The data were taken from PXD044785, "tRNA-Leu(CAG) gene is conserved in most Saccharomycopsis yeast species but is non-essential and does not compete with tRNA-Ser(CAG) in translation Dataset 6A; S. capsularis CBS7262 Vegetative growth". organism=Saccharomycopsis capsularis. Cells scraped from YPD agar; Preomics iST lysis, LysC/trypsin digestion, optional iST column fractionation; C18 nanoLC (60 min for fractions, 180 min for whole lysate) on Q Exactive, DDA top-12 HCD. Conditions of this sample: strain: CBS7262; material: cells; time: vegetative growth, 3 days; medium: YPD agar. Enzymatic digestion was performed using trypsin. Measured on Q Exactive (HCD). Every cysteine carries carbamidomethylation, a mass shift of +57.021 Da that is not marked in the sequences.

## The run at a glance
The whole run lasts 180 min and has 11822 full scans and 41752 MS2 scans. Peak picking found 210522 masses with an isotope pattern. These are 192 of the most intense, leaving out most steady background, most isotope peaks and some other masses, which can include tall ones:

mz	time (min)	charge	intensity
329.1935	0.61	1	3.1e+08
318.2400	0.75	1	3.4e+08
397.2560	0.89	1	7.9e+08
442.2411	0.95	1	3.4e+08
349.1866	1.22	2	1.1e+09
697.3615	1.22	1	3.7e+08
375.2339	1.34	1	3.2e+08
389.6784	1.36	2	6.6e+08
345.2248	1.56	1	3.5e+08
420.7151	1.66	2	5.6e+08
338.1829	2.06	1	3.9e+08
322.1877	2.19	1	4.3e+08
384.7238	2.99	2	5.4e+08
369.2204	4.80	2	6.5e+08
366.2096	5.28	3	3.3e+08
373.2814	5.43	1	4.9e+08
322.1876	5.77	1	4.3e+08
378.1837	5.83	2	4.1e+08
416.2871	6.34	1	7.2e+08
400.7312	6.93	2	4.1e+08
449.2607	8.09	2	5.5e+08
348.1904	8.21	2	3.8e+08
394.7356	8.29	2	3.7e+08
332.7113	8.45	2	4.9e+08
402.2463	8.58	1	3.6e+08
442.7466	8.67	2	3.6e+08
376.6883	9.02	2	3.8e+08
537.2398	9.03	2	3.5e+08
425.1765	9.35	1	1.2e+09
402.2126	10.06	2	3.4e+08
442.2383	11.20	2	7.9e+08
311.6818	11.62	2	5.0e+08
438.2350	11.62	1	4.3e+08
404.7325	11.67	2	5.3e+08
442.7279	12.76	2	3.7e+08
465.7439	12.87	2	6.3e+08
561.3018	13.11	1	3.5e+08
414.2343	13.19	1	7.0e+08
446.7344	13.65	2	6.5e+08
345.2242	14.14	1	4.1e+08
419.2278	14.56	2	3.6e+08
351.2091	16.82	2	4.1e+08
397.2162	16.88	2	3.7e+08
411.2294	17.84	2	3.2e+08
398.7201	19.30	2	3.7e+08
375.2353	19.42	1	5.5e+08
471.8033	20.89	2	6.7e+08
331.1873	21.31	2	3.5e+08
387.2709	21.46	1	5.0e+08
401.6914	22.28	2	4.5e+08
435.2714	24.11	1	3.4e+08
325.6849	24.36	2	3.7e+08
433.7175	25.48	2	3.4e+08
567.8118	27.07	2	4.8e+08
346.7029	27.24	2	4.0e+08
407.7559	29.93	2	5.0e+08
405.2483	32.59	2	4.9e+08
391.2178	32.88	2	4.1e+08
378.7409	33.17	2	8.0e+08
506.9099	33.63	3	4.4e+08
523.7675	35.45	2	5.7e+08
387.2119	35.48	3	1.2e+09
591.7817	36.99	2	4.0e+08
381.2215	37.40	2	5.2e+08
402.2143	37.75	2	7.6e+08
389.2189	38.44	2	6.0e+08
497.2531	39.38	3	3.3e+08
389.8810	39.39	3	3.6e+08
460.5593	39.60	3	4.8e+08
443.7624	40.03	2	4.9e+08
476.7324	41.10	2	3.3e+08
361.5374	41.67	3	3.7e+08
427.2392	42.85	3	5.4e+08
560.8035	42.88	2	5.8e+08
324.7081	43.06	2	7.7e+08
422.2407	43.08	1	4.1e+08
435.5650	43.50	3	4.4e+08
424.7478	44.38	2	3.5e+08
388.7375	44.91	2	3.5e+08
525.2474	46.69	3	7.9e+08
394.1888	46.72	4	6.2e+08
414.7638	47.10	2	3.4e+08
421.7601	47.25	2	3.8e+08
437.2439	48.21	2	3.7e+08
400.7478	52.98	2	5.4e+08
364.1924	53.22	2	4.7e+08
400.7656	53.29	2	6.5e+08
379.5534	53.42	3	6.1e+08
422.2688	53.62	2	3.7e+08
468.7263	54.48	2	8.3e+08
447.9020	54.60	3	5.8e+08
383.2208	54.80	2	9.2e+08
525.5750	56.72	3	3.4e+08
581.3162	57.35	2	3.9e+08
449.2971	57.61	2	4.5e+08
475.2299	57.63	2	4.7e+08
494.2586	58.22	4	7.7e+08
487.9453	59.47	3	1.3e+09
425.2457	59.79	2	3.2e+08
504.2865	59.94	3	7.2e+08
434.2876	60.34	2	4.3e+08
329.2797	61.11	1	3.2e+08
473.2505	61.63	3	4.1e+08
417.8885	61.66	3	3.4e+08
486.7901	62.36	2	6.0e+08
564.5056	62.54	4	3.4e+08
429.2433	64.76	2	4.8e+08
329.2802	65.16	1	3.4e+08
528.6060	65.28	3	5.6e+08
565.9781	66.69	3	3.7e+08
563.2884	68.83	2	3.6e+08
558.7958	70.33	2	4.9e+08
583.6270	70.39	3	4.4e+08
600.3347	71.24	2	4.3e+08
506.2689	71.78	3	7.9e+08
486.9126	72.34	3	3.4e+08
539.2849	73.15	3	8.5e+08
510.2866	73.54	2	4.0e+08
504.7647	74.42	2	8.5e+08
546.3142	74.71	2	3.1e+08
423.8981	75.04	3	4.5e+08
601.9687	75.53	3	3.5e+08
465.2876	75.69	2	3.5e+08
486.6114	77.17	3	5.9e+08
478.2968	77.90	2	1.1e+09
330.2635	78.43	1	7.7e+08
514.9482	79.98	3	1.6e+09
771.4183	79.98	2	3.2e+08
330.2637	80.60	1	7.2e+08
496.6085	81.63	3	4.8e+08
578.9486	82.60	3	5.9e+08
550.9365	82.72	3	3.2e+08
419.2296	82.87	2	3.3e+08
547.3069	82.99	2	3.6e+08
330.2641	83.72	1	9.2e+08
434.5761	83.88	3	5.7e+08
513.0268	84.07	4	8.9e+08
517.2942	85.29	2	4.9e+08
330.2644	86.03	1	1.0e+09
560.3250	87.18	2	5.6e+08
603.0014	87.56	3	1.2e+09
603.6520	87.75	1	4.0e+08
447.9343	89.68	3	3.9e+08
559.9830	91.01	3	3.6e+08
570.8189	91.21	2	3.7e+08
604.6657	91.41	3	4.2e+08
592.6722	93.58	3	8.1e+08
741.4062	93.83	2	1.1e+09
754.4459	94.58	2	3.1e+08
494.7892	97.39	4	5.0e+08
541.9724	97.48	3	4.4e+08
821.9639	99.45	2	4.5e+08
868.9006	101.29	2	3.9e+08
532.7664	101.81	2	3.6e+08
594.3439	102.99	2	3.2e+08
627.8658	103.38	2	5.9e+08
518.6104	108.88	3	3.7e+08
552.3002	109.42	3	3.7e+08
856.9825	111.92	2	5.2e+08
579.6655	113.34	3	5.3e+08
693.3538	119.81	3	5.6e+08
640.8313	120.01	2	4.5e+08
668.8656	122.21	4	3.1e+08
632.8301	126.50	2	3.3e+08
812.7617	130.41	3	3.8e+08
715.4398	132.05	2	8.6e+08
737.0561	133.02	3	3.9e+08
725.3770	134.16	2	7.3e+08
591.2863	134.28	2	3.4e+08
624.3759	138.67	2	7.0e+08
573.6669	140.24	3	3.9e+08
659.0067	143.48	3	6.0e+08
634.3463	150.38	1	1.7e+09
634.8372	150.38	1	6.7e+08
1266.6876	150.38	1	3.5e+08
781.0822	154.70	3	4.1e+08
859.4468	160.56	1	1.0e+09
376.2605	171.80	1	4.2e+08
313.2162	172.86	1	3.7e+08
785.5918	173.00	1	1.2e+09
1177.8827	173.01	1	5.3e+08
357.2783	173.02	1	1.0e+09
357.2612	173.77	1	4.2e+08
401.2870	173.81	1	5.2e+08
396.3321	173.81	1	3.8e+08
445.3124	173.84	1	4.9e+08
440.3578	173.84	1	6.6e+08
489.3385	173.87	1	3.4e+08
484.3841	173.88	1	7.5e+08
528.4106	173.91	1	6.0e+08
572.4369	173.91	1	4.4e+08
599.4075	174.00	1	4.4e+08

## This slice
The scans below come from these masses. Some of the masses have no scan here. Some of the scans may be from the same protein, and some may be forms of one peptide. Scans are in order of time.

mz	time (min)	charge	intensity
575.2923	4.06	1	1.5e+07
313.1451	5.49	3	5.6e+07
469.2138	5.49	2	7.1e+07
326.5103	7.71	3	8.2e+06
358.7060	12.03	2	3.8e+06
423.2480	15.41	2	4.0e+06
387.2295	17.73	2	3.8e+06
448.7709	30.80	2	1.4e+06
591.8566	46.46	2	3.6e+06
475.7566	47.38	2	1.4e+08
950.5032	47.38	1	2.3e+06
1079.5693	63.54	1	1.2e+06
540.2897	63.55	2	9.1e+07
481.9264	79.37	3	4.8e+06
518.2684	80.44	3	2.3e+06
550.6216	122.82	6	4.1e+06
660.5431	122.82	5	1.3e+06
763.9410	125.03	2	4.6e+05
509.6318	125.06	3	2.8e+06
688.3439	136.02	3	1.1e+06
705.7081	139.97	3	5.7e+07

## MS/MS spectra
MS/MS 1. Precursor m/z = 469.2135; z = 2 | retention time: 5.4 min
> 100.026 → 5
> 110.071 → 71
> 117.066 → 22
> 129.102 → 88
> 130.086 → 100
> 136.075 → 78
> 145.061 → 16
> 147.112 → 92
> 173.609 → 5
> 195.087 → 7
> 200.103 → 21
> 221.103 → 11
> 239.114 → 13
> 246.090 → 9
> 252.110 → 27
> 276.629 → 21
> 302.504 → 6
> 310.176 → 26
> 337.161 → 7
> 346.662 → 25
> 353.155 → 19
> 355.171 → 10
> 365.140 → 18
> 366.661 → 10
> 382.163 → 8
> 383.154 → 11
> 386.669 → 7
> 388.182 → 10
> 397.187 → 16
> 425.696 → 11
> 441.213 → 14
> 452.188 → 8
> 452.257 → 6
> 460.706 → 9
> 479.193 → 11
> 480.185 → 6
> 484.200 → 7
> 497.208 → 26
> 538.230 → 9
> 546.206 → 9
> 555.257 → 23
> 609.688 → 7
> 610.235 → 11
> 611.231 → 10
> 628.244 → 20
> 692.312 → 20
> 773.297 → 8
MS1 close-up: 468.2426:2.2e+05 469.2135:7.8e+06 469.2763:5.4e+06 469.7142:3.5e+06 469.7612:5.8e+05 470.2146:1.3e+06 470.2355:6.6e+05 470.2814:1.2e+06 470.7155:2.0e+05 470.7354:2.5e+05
Proposed sequence: SGTHNMYK
Assignment confidence: 99%
Other candidates: none
Explained peaks: 147.112 [y1 +K], 310.176 [y2 +Y], 441.213 [y3 +M], 555.257 [y4 +N], 692.312 [y5 +H], 346.662 [y5++], 397.187 [y6++ +T], 425.696 [y7++ +G], 145.061 [b2 +SG], 497.208 [b5 +THN], 628.244 [b6 +M], 129.102 [y1-H2O], 130.086 [y1-NH3], 538.230 [y4-NH3], 388.182 [y6-H2O++], 479.193 [b5-H2O], 480.185 [b5-NH3], 610.235 [b6-H2O], 611.231 [b6-NH3], 773.297 [b7-H2O], 117.066 [a2], 460.706 [parent-NH3++], 221.103 [int. TH-H2O], 239.114 [int. TH], 246.090 [int. NM], 252.110 [int. HN], 353.155 [int. THN], 110.071 [Imm-H], 136.075 [Imm-Y]

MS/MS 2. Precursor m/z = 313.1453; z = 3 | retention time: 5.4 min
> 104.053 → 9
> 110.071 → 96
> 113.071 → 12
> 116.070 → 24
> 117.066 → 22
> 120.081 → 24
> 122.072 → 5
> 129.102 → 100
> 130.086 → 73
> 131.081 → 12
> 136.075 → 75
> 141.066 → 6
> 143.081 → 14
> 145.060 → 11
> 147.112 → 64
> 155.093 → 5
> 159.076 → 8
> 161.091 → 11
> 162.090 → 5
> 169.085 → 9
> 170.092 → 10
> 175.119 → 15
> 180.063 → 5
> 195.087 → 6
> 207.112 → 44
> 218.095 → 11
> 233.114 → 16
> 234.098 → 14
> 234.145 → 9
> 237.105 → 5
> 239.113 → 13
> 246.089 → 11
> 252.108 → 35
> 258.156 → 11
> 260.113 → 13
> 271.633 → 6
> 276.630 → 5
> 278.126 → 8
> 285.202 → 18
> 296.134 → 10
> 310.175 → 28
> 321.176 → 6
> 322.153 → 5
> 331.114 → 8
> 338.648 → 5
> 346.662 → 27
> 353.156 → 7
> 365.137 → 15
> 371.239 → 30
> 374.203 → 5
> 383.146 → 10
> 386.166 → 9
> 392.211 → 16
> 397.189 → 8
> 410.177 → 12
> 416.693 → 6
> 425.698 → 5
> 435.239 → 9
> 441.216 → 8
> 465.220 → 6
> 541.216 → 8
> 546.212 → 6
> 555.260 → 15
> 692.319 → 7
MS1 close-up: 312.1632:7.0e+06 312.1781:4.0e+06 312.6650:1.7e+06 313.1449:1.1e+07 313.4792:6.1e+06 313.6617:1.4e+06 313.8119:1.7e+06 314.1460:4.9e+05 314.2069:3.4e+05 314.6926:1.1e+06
Same neutral mass as scan 1, at another charge and at about the same time. Shared peaks include scan 1's y1, y2, y3, y4, y5, y5++, y6++ and y7++.
Proposed sequence: SGTHNMYK
Assignment confidence: 99%
Other candidates: none
Explained peaks: 147.112 [y1 +K], 310.175 [y2 +Y], 441.216 [y3 +M], 555.260 [y4 +N], 692.319 [y5 +H], 346.662 [y5++], 397.189 [y6++ +T], 425.698 [y7++ +G], 145.060 [b2 +SG], 129.102 [y1-H2O], 130.086 [y1-NH3], 416.693 [y7-H2O++], 117.066 [a2], 131.081 [int. GT-CO], 141.066 [int. GT-H2O], 159.076 [int. GT], 218.095 [int. NM-CO], 239.113 [int. TH], 246.089 [int. NM], 252.108 [int. HN], 278.126 [int. GTH-H2O], 296.134 [int. GTH], 353.156 [int. THN], 383.146 [int. HNM], 410.177 [int. GTHN], 546.212 [int. HNMY], 104.053 [Imm-M], 110.071 [Imm-H], 136.075 [Imm-Y]

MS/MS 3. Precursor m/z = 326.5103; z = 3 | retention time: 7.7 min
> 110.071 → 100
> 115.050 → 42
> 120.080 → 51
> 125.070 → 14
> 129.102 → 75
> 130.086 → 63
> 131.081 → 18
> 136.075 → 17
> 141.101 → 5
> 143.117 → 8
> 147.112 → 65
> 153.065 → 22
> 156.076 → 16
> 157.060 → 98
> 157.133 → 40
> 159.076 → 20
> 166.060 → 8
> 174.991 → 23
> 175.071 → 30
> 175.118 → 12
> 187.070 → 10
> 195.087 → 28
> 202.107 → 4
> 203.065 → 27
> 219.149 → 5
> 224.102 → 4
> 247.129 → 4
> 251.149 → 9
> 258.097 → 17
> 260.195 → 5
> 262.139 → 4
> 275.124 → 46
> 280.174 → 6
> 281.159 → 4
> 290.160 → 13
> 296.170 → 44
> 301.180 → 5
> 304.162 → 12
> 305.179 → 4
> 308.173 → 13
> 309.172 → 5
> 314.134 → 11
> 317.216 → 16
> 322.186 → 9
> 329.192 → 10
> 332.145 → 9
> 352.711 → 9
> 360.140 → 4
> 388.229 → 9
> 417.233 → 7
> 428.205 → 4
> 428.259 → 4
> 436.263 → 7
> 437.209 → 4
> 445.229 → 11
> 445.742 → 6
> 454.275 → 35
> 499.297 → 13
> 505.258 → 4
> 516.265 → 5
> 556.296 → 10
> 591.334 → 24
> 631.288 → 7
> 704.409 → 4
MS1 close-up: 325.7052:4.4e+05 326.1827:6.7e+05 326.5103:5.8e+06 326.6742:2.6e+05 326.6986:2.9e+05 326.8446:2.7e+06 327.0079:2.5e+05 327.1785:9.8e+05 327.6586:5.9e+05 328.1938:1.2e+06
Proposed sequence: SDAIHHGIK
Assignment confidence: 99%
Other candidates: none
Explained peaks: 147.112 [y1 +K], 260.195 [y2 +I], 317.216 [y3 +G], 454.275 [y4 +H], 591.334 [y5 +H], 296.170 [y5++], 704.409 [y6 +I], 352.711 [y6++], 388.229 [y7++ +A], 445.742 [y8++ +D], 203.065 [b2 +SD], 129.102 [y1-H2O], 130.086 [y1-NH3], 436.263 [y4-H2O], 175.071 [a2], 308.173 [int. HGI], 322.186 [int. AIH], 332.145 [int. HHG], 437.209 [int. DAIH], 445.229 [int. IHHG], 110.071 [Imm-H]

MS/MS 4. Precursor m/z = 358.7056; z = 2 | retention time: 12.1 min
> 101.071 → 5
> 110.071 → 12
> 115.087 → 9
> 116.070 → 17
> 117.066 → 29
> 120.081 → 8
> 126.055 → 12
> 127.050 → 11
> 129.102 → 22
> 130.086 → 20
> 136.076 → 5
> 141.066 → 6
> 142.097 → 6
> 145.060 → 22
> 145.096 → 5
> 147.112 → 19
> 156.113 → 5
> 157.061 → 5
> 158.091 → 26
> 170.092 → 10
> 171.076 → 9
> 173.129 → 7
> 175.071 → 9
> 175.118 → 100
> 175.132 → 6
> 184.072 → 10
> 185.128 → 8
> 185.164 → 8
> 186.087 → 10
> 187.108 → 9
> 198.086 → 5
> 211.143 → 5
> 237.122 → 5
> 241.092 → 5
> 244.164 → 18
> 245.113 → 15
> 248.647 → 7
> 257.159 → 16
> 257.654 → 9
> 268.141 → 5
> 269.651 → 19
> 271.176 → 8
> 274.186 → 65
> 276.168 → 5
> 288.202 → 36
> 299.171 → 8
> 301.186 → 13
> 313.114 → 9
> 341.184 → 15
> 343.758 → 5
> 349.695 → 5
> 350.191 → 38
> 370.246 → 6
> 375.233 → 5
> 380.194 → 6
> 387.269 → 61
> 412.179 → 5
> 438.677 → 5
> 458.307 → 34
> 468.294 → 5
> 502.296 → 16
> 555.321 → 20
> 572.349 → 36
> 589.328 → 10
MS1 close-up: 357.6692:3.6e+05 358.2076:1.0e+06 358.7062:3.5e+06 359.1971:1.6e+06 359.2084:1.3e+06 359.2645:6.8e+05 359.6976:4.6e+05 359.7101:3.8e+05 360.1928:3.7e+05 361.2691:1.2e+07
Proposed sequence: GSNALVR
Assignment confidence: 95%
Other candidates: none
Explained peaks: 175.118 [y1 +R], 274.186 [y2 +V], 387.269 [y3 +L], 458.307 [y4 +A], 572.349 [y5 +N], 145.060 [b2 +GS], 158.091 [y1-NH3], 257.159 [y2-NH3], 370.246 [y3-NH3], 555.321 [y5-NH3], 127.050 [b2-H2O], 241.092 [b3-H2O], 313.114 [b4-NH3], 117.066 [a2], 349.695 [parent-H2O++], 350.191 [parent-NH3++], 185.128 [int. AL], 186.087 [int. NA], 299.171 [int. NAL]

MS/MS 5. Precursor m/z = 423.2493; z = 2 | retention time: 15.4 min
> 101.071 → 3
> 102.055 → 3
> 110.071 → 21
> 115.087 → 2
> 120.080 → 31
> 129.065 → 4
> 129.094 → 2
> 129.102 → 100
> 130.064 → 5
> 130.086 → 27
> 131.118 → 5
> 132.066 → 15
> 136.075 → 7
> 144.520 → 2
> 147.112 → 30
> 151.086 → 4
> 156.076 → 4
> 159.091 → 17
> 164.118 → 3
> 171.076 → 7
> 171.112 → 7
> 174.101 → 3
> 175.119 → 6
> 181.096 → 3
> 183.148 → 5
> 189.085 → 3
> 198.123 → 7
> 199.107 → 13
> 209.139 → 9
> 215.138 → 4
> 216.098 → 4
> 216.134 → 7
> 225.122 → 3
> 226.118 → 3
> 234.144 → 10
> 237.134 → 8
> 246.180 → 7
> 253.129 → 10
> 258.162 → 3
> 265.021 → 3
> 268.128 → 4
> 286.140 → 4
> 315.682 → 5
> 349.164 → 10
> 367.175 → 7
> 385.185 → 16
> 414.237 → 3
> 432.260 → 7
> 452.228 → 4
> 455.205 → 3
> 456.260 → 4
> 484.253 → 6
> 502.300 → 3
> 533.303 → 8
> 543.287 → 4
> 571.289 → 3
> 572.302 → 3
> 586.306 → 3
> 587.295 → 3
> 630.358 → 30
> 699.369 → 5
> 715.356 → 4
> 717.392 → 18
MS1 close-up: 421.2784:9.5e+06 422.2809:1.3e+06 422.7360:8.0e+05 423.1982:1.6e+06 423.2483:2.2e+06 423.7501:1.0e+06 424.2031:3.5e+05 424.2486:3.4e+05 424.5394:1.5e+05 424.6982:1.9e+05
Proposed sequence: KSPTWVK
Assignment confidence: 99%
Other candidates: none
Explained peaks: 147.112 [y1 +K], 246.180 [y2 +V], 432.260 [y3 +W], 533.303 [y4 +T], 630.358 [y5 +P], 315.682 [y5++], 717.392 [y6 +S], 216.134 [b2 +KS], 414.237 [b4 +PT], 699.369 [b6 +WV], 129.102 [y1-H2O], 130.086 [y1-NH3], 198.123 [b2-H2O], 199.107 [b2-NH3], 268.128 [int. SPT-H2O], 286.140 [int. SPT], 367.175 [int. PTW-H2O], 385.185 [int. PTW], 484.253 [int. PTWV], 159.091 [Imm-W]

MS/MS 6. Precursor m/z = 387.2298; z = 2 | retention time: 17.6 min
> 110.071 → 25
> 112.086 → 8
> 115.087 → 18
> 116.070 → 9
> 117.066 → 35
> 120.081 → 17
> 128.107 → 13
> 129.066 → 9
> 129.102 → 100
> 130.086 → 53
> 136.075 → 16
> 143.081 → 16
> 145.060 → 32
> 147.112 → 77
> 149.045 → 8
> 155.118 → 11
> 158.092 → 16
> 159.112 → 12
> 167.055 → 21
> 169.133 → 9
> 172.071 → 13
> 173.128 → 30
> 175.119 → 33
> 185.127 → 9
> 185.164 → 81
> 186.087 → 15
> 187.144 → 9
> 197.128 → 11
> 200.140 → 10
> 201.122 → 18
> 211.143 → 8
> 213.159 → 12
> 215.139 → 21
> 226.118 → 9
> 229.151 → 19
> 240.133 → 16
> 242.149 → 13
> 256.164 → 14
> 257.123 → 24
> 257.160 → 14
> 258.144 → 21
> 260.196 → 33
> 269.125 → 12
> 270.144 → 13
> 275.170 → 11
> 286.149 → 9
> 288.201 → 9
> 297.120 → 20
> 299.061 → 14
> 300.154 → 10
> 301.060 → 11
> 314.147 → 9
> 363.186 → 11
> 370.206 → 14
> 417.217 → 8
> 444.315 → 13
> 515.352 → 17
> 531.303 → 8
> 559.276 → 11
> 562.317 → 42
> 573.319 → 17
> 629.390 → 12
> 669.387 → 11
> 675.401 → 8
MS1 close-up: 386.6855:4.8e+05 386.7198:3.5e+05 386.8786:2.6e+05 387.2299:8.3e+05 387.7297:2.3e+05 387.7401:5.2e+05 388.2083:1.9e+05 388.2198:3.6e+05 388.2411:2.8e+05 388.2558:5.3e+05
Proposed sequence: SGNAAILK
Assignment confidence: 99%
Other candidates: none
Explained peaks: 147.112 [y1 +K], 260.196 [y2 +L], 444.315 [y4 +AI], 515.352 [y5 +A], 629.390 [y6 +N], 145.060 [b2 +SG], 129.102 [y1-H2O], 130.086 [y1-NH3], 669.387 [y7-NH3], 117.066 [a2], 256.164 [int. AAI], 257.123 [int. NAA], 314.147 [int. GNAA], 370.206 [int. NAAI]

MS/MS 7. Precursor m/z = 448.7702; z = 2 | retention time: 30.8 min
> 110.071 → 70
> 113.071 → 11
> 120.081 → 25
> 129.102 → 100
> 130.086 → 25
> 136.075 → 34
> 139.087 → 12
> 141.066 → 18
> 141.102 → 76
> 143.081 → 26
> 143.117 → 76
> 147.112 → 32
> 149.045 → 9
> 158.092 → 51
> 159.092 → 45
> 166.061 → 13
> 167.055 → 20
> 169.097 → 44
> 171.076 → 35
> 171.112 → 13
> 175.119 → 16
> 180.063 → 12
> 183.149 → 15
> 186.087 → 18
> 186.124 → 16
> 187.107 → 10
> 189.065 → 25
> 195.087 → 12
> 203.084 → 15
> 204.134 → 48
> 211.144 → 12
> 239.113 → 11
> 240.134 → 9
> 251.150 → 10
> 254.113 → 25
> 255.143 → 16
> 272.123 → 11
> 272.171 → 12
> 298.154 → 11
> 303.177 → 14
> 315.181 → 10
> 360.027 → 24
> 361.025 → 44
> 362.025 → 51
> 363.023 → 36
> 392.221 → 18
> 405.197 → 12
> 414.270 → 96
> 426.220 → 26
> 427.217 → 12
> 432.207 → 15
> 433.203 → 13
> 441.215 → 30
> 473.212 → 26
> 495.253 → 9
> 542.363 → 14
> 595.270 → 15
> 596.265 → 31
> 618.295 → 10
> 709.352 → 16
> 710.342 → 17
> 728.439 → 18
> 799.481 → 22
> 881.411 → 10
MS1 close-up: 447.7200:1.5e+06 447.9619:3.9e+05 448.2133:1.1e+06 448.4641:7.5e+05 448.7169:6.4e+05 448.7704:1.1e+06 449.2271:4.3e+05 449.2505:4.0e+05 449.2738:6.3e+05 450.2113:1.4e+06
Proposed sequence: PAWKPIGK
Assignment confidence: 99%
Other candidates: none
Explained peaks: 147.112 [y1 +K], 204.134 [y2 +G], 414.270 [y4 +PI], 542.363 [y5 +K], 728.439 [y6 +W], 799.481 [y7 +A], 169.097 [b2 +PA], 129.102 [y1-H2O], 130.086 [y1-NH3], 186.124 [y2-H2O], 187.107 [y2-NH3], 141.102 [a2], 159.092 [Imm-W]

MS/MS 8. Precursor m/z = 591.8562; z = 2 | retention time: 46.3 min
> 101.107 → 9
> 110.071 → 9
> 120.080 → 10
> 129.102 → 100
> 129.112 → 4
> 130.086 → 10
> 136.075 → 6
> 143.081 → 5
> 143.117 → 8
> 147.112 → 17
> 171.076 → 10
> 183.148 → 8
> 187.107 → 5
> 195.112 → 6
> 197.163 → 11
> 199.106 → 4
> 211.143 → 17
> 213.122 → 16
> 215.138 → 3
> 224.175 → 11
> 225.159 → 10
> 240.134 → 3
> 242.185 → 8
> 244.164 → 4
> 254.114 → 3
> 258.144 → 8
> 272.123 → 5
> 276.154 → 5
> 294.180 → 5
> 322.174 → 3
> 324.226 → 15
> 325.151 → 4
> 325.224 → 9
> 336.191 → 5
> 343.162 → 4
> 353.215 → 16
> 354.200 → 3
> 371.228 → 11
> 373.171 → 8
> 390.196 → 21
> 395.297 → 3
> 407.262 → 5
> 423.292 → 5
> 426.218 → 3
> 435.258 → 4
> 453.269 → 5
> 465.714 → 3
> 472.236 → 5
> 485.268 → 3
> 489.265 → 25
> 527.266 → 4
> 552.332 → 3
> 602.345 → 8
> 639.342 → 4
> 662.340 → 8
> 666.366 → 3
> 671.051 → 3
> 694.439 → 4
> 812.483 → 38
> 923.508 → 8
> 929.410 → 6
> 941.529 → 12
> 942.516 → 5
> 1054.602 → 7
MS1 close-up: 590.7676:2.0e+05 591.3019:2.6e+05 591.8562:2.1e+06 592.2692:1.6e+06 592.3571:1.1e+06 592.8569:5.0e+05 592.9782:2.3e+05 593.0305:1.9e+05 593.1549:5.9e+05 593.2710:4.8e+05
Proposed sequence: no peptide assigned

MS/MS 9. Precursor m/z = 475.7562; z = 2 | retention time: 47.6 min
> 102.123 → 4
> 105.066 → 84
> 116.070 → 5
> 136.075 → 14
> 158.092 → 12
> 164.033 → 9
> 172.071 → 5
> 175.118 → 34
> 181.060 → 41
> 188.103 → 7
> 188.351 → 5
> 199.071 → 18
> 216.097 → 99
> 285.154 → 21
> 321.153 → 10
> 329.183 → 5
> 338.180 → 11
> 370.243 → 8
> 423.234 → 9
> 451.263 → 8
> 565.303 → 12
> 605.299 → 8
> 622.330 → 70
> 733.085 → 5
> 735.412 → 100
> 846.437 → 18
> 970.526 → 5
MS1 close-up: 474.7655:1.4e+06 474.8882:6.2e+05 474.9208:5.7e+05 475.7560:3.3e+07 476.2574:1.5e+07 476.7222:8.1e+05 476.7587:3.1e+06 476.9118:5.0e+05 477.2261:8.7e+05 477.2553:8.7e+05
Proposed sequence: SQLGNLYR
Assignment confidence: 99%
Other candidates: none
Explained peaks: 175.118 [y1 +R], 338.180 [y2 +Y], 451.263 [y3 +L], 565.303 [y4 +N], 622.330 [y5 +G], 735.412 [y6 +L], 216.097 [b2 +SQ], 329.183 [b3 +L], 158.092 [y1-NH3], 321.153 [y2-NH3], 605.299 [y5-NH3], 846.437 [y7-NH3], 199.071 [b2-NH3], 188.103 [a2], 172.071 [int. GN], 285.154 [int. LGN], 136.075 [Imm-Y]

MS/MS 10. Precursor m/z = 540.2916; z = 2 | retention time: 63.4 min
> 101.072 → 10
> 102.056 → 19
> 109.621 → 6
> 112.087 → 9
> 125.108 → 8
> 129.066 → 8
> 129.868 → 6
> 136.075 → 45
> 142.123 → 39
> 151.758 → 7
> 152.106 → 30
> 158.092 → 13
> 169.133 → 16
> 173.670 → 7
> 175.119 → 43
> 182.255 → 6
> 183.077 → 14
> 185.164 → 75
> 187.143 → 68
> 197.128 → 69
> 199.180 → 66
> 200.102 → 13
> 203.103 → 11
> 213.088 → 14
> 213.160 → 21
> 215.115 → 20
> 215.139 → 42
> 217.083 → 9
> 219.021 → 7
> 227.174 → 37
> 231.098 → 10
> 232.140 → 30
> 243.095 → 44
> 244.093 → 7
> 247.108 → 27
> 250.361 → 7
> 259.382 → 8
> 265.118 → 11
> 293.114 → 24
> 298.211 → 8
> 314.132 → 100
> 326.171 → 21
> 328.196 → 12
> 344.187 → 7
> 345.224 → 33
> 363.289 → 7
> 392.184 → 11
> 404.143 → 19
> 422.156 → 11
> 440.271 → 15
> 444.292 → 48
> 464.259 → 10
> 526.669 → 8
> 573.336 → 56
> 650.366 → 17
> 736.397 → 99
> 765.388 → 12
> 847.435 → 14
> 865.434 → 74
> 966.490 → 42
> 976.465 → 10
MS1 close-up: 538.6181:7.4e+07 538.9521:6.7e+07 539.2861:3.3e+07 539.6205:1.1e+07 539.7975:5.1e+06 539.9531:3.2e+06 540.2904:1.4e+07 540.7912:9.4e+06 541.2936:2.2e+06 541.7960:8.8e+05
Proposed sequence: LTEYEVIGR
Assignment confidence: 99%
Other candidates: none
Explained peaks: 175.119 [y1 +R], 232.140 [y2 +G], 345.224 [y3 +I], 444.292 [y4 +V], 573.336 [y5 +E], 736.397 [y6 +Y], 865.434 [y7 +E], 966.490 [y8 +T], 215.139 [b2 +LT], 158.092 [y1-NH3], 215.115 [y2-NH3], 328.196 [y3-NH3], 847.435 [y7-H2O], 197.128 [b2-H2O], 326.171 [b3-H2O], 187.143 [a2], 185.164 [int. VI-CO], 203.103 [int. TE-CO], 213.088 [int. TE-H2O], 213.160 [int. VI], 231.098 [int. TE], 265.118 [int. EY-CO], 293.114 [int. EY], 392.184 [int. YEV], 404.143 [int. EYE-H2O], 422.156 [int. EYE], 102.056 [Imm-E], 112.087 [Imm-R-NH3], 136.075 [Imm-Y]

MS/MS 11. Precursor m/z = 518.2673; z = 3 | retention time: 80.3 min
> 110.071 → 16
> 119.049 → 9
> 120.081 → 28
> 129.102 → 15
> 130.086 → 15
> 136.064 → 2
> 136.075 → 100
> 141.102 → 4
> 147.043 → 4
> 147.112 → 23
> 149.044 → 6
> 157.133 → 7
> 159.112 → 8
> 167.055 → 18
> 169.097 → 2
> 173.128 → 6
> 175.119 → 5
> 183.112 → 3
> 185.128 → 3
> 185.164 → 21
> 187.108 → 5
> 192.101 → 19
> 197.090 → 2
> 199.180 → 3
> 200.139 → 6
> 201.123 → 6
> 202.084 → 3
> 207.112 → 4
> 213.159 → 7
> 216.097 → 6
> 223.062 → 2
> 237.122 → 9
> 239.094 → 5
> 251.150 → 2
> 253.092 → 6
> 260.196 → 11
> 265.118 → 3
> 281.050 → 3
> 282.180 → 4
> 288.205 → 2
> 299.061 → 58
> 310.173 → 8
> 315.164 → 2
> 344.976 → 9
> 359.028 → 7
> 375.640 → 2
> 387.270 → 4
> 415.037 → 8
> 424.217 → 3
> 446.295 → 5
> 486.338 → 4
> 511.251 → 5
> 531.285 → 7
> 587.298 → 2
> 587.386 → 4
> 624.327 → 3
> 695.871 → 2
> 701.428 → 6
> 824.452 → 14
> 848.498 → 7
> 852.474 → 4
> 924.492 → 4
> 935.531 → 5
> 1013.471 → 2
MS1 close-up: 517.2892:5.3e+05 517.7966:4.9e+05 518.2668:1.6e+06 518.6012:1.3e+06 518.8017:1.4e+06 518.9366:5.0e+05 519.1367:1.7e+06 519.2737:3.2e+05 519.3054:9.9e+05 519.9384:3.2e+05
Proposed sequence: YTNLHDSYLSVIK
Assignment confidence: 90%
Other candidates: none
Explained peaks: 147.112 [y1 +K], 260.196 [y2 +I], 446.295 [y4 +SV], 924.492 [y8], 531.285 [y9++ +H], 265.118 [b2 +YT], 129.102 [y1-H2O], 130.086 [y1-NH3], 237.122 [a2], 110.071 [Imm-H], 136.075 [Imm-Y]

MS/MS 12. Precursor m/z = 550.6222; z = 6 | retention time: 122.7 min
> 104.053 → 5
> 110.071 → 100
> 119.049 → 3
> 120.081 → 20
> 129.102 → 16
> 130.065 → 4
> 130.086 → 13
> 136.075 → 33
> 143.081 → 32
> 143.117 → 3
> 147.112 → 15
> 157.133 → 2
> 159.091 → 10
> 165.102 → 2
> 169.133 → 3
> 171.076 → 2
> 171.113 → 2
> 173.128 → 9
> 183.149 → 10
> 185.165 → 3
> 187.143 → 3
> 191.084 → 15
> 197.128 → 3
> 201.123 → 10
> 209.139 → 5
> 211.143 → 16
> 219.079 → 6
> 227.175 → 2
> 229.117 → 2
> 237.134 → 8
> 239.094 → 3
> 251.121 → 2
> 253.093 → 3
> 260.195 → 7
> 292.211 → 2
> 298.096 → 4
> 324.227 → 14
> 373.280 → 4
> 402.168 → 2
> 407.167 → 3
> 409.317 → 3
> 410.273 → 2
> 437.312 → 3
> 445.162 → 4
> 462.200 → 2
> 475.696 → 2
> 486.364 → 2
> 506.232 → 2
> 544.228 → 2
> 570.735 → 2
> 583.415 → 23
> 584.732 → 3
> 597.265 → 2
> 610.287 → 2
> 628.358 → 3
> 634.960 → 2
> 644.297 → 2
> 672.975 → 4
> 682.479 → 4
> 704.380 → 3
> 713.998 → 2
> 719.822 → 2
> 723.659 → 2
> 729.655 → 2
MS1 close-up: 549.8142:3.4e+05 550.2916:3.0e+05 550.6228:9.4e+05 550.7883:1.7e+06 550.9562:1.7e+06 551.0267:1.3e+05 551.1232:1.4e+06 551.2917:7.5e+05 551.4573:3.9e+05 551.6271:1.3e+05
Proposed sequence: ISMFCHVGPDHVLGVHDLNSTYHVPLLLK
Assignment confidence: 90%
Other candidates: none
Explained peaks: 147.112 [y1 +K], 260.195 [y2 +L], 373.280 [y3 +L], 187.143 [y3++], 486.364 [y4 +L], 583.415 [y5 +P], 292.211 [y5++], 682.479 [y6 +V], 410.273 [y7++ +H], 201.123 [b2 +IS], 129.102 [y1-H2O], 130.086 [y1-NH3], 506.232 [b9-H2O++], 173.128 [a2], 143.117 [int. LG-CO], 169.133 [int. VP-CO], 171.113 [int. LG], 183.149 [int. PL-CO], 191.084 [int. SM-CO], 197.128 [int. VP], 209.139 [int. HV-CO], 211.143 [int. PL], 219.079 [int. SM], 227.175 [int. LL], 229.117 [int. DL], 237.134 [int. HV], 253.093 [int. DH], 298.096 [int. CH], 324.227 [int. PLL], 407.167 [int. GPDH], 437.312 [int. PLLL], 445.162 [int. FCH], 544.228 [int. FCHV], 104.053 [Imm-M], 110.071 [Imm-H], 120.081 [Imm-F], 136.075 [Imm-Y]

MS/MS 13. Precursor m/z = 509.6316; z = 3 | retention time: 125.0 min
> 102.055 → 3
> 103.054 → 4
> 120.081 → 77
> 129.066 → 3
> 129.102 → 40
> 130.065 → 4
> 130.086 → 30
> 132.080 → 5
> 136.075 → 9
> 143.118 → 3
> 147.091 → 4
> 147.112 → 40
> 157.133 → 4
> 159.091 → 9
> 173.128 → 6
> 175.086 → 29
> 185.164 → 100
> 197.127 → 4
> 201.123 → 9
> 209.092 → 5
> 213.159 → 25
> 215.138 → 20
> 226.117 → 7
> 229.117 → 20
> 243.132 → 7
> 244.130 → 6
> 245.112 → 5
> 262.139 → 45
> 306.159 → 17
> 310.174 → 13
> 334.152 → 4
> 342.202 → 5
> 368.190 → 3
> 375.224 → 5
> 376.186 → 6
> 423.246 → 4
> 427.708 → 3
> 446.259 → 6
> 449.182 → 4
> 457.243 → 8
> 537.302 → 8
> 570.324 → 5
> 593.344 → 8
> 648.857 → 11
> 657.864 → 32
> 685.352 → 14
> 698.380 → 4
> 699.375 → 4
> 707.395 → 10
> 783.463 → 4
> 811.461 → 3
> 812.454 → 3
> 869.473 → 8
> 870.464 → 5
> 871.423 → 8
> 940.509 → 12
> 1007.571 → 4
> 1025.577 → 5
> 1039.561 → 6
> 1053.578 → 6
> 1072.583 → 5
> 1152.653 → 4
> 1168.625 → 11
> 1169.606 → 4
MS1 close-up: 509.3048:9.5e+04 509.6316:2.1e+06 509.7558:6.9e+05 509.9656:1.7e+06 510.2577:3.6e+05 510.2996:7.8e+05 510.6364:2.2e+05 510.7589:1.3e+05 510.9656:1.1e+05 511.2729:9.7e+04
Proposed sequence: LVELLQ[+0.9840]RLDAIDK
Assignment confidence: 95%
Other candidates: none
Explained peaks: 147.112 [y1 +K], 262.139 [y2 +D], 375.224 [y3 +I], 446.259 [y4 +A], 1072.583 [y9], 593.344 [y10++ +L], 657.864 [y11++ +E], 707.395 [y12++ +V], 213.159 [b2 +LV], 342.202 [b3 +E], 1152.653 [b10], 129.102 [y1-H2O], 130.086 [y1-NH3], 244.130 [y2-H2O], 245.112 [y2-NH3], 812.454 [y7-H2O], 648.857 [y11-H2O++], 185.164 [a2], 201.123 [int. VE-CO], 215.138 [int. EL-CO], 229.117 [int. VE], 243.132 [int. EL], 102.055 [Imm-E]

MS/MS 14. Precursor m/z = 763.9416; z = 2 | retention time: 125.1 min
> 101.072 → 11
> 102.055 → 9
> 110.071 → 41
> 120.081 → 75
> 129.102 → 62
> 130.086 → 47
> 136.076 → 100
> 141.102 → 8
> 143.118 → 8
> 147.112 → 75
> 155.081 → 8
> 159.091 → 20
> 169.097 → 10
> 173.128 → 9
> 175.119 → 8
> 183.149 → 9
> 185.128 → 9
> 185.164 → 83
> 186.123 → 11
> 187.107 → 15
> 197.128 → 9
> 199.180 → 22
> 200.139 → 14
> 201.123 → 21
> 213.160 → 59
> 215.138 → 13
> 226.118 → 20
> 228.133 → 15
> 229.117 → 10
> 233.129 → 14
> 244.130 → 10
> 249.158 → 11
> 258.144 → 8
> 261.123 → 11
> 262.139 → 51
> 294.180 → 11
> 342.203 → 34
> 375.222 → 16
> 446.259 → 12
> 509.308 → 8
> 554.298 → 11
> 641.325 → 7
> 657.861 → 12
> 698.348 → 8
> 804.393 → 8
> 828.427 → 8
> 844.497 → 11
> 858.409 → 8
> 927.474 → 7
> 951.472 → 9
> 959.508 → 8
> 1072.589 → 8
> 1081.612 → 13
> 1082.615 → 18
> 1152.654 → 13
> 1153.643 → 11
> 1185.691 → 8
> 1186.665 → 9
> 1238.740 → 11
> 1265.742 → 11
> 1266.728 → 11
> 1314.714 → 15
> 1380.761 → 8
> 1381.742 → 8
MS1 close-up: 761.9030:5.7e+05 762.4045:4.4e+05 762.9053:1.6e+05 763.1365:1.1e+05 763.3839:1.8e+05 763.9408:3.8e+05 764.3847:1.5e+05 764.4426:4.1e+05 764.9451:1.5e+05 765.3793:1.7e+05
The same neutral mass as scan 13, in a different charge state and at about the same time. Shared peaks include that scan's b3, b10, y1, y2, y3, y4, y9 and y11++.
Proposed sequence: LVELLQ[+0.9840]RLDAIDK
Assignment confidence: 95%
Other candidates: none
Explained peaks: 147.112 [y1 +K], 262.139 [y2 +D], 375.222 [y3 +I], 446.259 [y4 +A], 959.508 [y8], 1072.589 [y9 +L], 1185.691 [y10 +L], 1314.714 [y11 +E], 657.861 [y11++], 213.160 [b2 +LV], 342.203 [b3 +E], 1081.612 [b9], 1152.654 [b10 +A], 1265.742 [b11 +I], 1380.761 [b12 +D], 129.102 [y1-H2O], 130.086 [y1-NH3], 244.130 [y2-H2O], 185.164 [a2], 102.055 [Imm-E]

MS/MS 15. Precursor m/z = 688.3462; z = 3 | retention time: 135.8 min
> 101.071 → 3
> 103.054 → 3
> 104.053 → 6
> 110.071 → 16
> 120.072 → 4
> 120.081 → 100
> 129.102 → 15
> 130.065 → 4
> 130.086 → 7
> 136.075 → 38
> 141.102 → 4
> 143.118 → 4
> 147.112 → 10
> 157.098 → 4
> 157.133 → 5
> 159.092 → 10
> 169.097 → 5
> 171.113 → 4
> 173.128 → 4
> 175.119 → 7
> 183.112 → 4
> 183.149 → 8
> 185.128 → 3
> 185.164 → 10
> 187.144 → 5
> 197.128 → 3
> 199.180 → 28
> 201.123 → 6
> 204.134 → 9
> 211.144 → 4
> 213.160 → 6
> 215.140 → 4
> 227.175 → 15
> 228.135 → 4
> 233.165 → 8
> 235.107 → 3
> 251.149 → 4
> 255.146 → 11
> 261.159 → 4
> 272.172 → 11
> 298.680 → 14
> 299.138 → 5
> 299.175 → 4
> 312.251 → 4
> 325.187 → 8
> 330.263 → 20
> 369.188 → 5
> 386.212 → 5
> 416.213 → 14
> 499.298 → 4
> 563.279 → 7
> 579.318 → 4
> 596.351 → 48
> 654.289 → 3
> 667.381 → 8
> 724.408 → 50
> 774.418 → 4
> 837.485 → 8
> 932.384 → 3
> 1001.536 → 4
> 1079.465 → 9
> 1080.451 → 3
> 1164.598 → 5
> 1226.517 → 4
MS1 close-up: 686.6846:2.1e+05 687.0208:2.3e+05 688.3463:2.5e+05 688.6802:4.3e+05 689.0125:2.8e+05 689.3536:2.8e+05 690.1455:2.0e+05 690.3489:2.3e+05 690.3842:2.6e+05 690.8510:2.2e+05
Proposed sequence: MTGNHIYDFFLGAPLNPR
Assignment confidence: 99%
Other candidates: none
Explained peaks: 175.119 [y1 +R], 272.172 [y2 +P], 386.212 [y3 +N], 499.298 [y4 +L], 596.351 [y5 +P], 298.680 [y5++], 667.381 [y6 +A], 724.408 [y7 +G], 837.485 [y8 +L], 932.384 [b8], 1079.465 [b9 +F], 1226.517 [b10 +F], 255.146 [y2-NH3], 369.188 [y3-NH3], 579.318 [y5-NH3], 141.102 [int. AP-CO], 143.118 [int. LG-CO], 169.097 [int. AP], 171.113 [int. LG], 183.149 [int. PL-CO], 211.144 [int. PL], 228.135 [int. LN], 233.165 [int. FL-CO], 251.149 [int. HI], 261.159 [int. FL], 325.187 [int. PLN], 104.053 [Imm-M], 110.071 [Imm-H], 120.081 [Imm-F], 136.075 [Imm-Y]

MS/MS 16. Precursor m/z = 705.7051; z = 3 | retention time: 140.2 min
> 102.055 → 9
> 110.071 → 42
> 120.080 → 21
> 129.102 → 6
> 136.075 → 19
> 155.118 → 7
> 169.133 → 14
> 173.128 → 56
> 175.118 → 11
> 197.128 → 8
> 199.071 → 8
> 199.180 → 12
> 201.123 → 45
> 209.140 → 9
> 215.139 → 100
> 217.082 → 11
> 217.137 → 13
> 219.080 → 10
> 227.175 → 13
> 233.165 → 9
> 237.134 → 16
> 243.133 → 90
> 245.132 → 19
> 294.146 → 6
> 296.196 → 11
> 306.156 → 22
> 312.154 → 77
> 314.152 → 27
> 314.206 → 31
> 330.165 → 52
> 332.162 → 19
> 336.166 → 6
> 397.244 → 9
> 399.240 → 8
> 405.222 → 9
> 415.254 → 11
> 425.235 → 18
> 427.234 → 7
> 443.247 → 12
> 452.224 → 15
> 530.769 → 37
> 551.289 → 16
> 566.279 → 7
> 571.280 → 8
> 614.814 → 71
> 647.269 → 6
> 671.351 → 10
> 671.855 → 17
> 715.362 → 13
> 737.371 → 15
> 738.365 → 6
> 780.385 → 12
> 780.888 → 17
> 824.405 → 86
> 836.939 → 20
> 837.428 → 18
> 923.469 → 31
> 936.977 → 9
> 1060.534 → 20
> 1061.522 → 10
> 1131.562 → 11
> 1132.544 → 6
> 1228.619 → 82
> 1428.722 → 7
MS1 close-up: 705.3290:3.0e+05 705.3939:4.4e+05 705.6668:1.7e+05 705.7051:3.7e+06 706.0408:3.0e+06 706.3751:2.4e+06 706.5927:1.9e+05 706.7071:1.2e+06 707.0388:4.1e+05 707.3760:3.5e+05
Proposed sequence: SIEIILDDDLVDSVKP[+15.9949]GDR
Assignment confidence: 35%
Other candidates: none
Explained peaks: 175.118 [y1 +R], 551.289 [y10++], 780.385 [y14++], 836.939 [y15++ +I], 201.123 [b2 +SI], 330.165 [b3 +E], 443.247 [b4 +I], 1428.722 [b13], 571.280 [y5-NH3], 312.154 [b3-H2O], 425.235 [b4-H2O], 173.128 [a2], 415.254 [a4], 102.055 [Imm-E], 780.888 [y14++ isotope]

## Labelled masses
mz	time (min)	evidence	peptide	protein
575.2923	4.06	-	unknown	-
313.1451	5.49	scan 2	SGTHNMYK	60S ribosomal protein L20 (A0AAV5QSZ6)
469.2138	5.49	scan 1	SGTHNMYK	60S ribosomal protein L20 (A0AAV5QSZ6)
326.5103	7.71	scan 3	SDAIHHGIK	Superoxide dismutase 1 copper chaperone (A0AAV5QKG6)
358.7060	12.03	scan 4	GSNALVR	glutamate-5-semialdehyde dehydrogenase (A0AAV5QGM7)
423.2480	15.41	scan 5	KSPTWVK	Small ribosomal subunit protein uS9m (A0AAV5QJV5)
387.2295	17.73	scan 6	SGNAAILK	glutamate-5-semialdehyde dehydrogenase (A0AAV5QGM7)
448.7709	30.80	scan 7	PAWKPIGK	Abp1 protein (A0AAV5QGV5)
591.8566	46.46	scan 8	unknown	-
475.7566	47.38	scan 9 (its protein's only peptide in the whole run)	SQLGNLYR	Nuclear transport factor 2 (A0AAV5QTQ3) (rests on one peptide)
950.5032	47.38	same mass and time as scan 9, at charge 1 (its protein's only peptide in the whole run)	SQLGNLYR	Nuclear transport factor 2 (A0AAV5QTQ3) (rests on one peptide)
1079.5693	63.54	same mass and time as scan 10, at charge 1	LTEYEVIGR	60S ribosomal protein L20 (A0AAV5QSZ6)
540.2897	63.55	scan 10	LTEYEVIGR	60S ribosomal protein L20 (A0AAV5QSZ6)
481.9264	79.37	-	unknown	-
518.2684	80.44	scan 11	YTNLHDSYLSVIK	CTP synthase (A0AAV5QSI7)
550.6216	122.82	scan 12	ISMFCHVGPDHVLGVHDLNSTYHVPLLLK	CTP synthase (A0AAV5QSI7)
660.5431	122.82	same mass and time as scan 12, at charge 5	ISMFCHVGPDHVLGVHDLNSTYHVPLLLK	CTP synthase (A0AAV5QSI7)
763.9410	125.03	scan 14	LVELLQ[+0.9840]RLDAIDK	Small ribosomal subunit protein uS9m (A0AAV5QJV5)
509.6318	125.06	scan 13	LVELLQ[+0.9840]RLDAIDK	Small ribosomal subunit protein uS9m (A0AAV5QJV5)
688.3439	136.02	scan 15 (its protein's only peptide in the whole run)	MTGNHIYDFFLGAPLNPR	Delta(24(24(1)))-sterol reductase (A0AAV5QVQ9) (rests on one peptide)
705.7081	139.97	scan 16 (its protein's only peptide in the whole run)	SIEIILDDDLVDSVKP[+15.9949]GDR (only a guess)	DNA replication licensing factor MCM3 (A0AAV5QEJ8), if the peptide is right (rests on one peptide)

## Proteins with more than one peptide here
- Scans 1, 2 and 10: 2 peptides of 60S ribosomal protein L20 (DASC09_049440, A0AAV5QSZ6, Saccharomycopsis crataegensis). These scans cover residues 5-13 and 86-93 of its 173 residues.
- Scans 4 and 6: 2 peptides of glutamate-5-semialdehyde dehydrogenase (DASC09_014150, A0AAV5QGM7, Saccharomycopsis crataegensis). These scans cover residues 139-146 and 203-209 of its 445 residues.
- Scans 5, 13 and 14: 2 peptides of Small ribosomal subunit protein uS9m (DASC09_023880, A0AAV5QJV5, Saccharomycopsis crataegensis). These scans cover residues 137-149 and 302-308 of its 309 residues.
- Scans 11 and 12: 2 peptides of CTP synthase (DASC09_051670, A0AAV5QSI7, Saccharomycopsis crataegensis). These scans cover residues 228-256 and 312-324 of its 577 residues.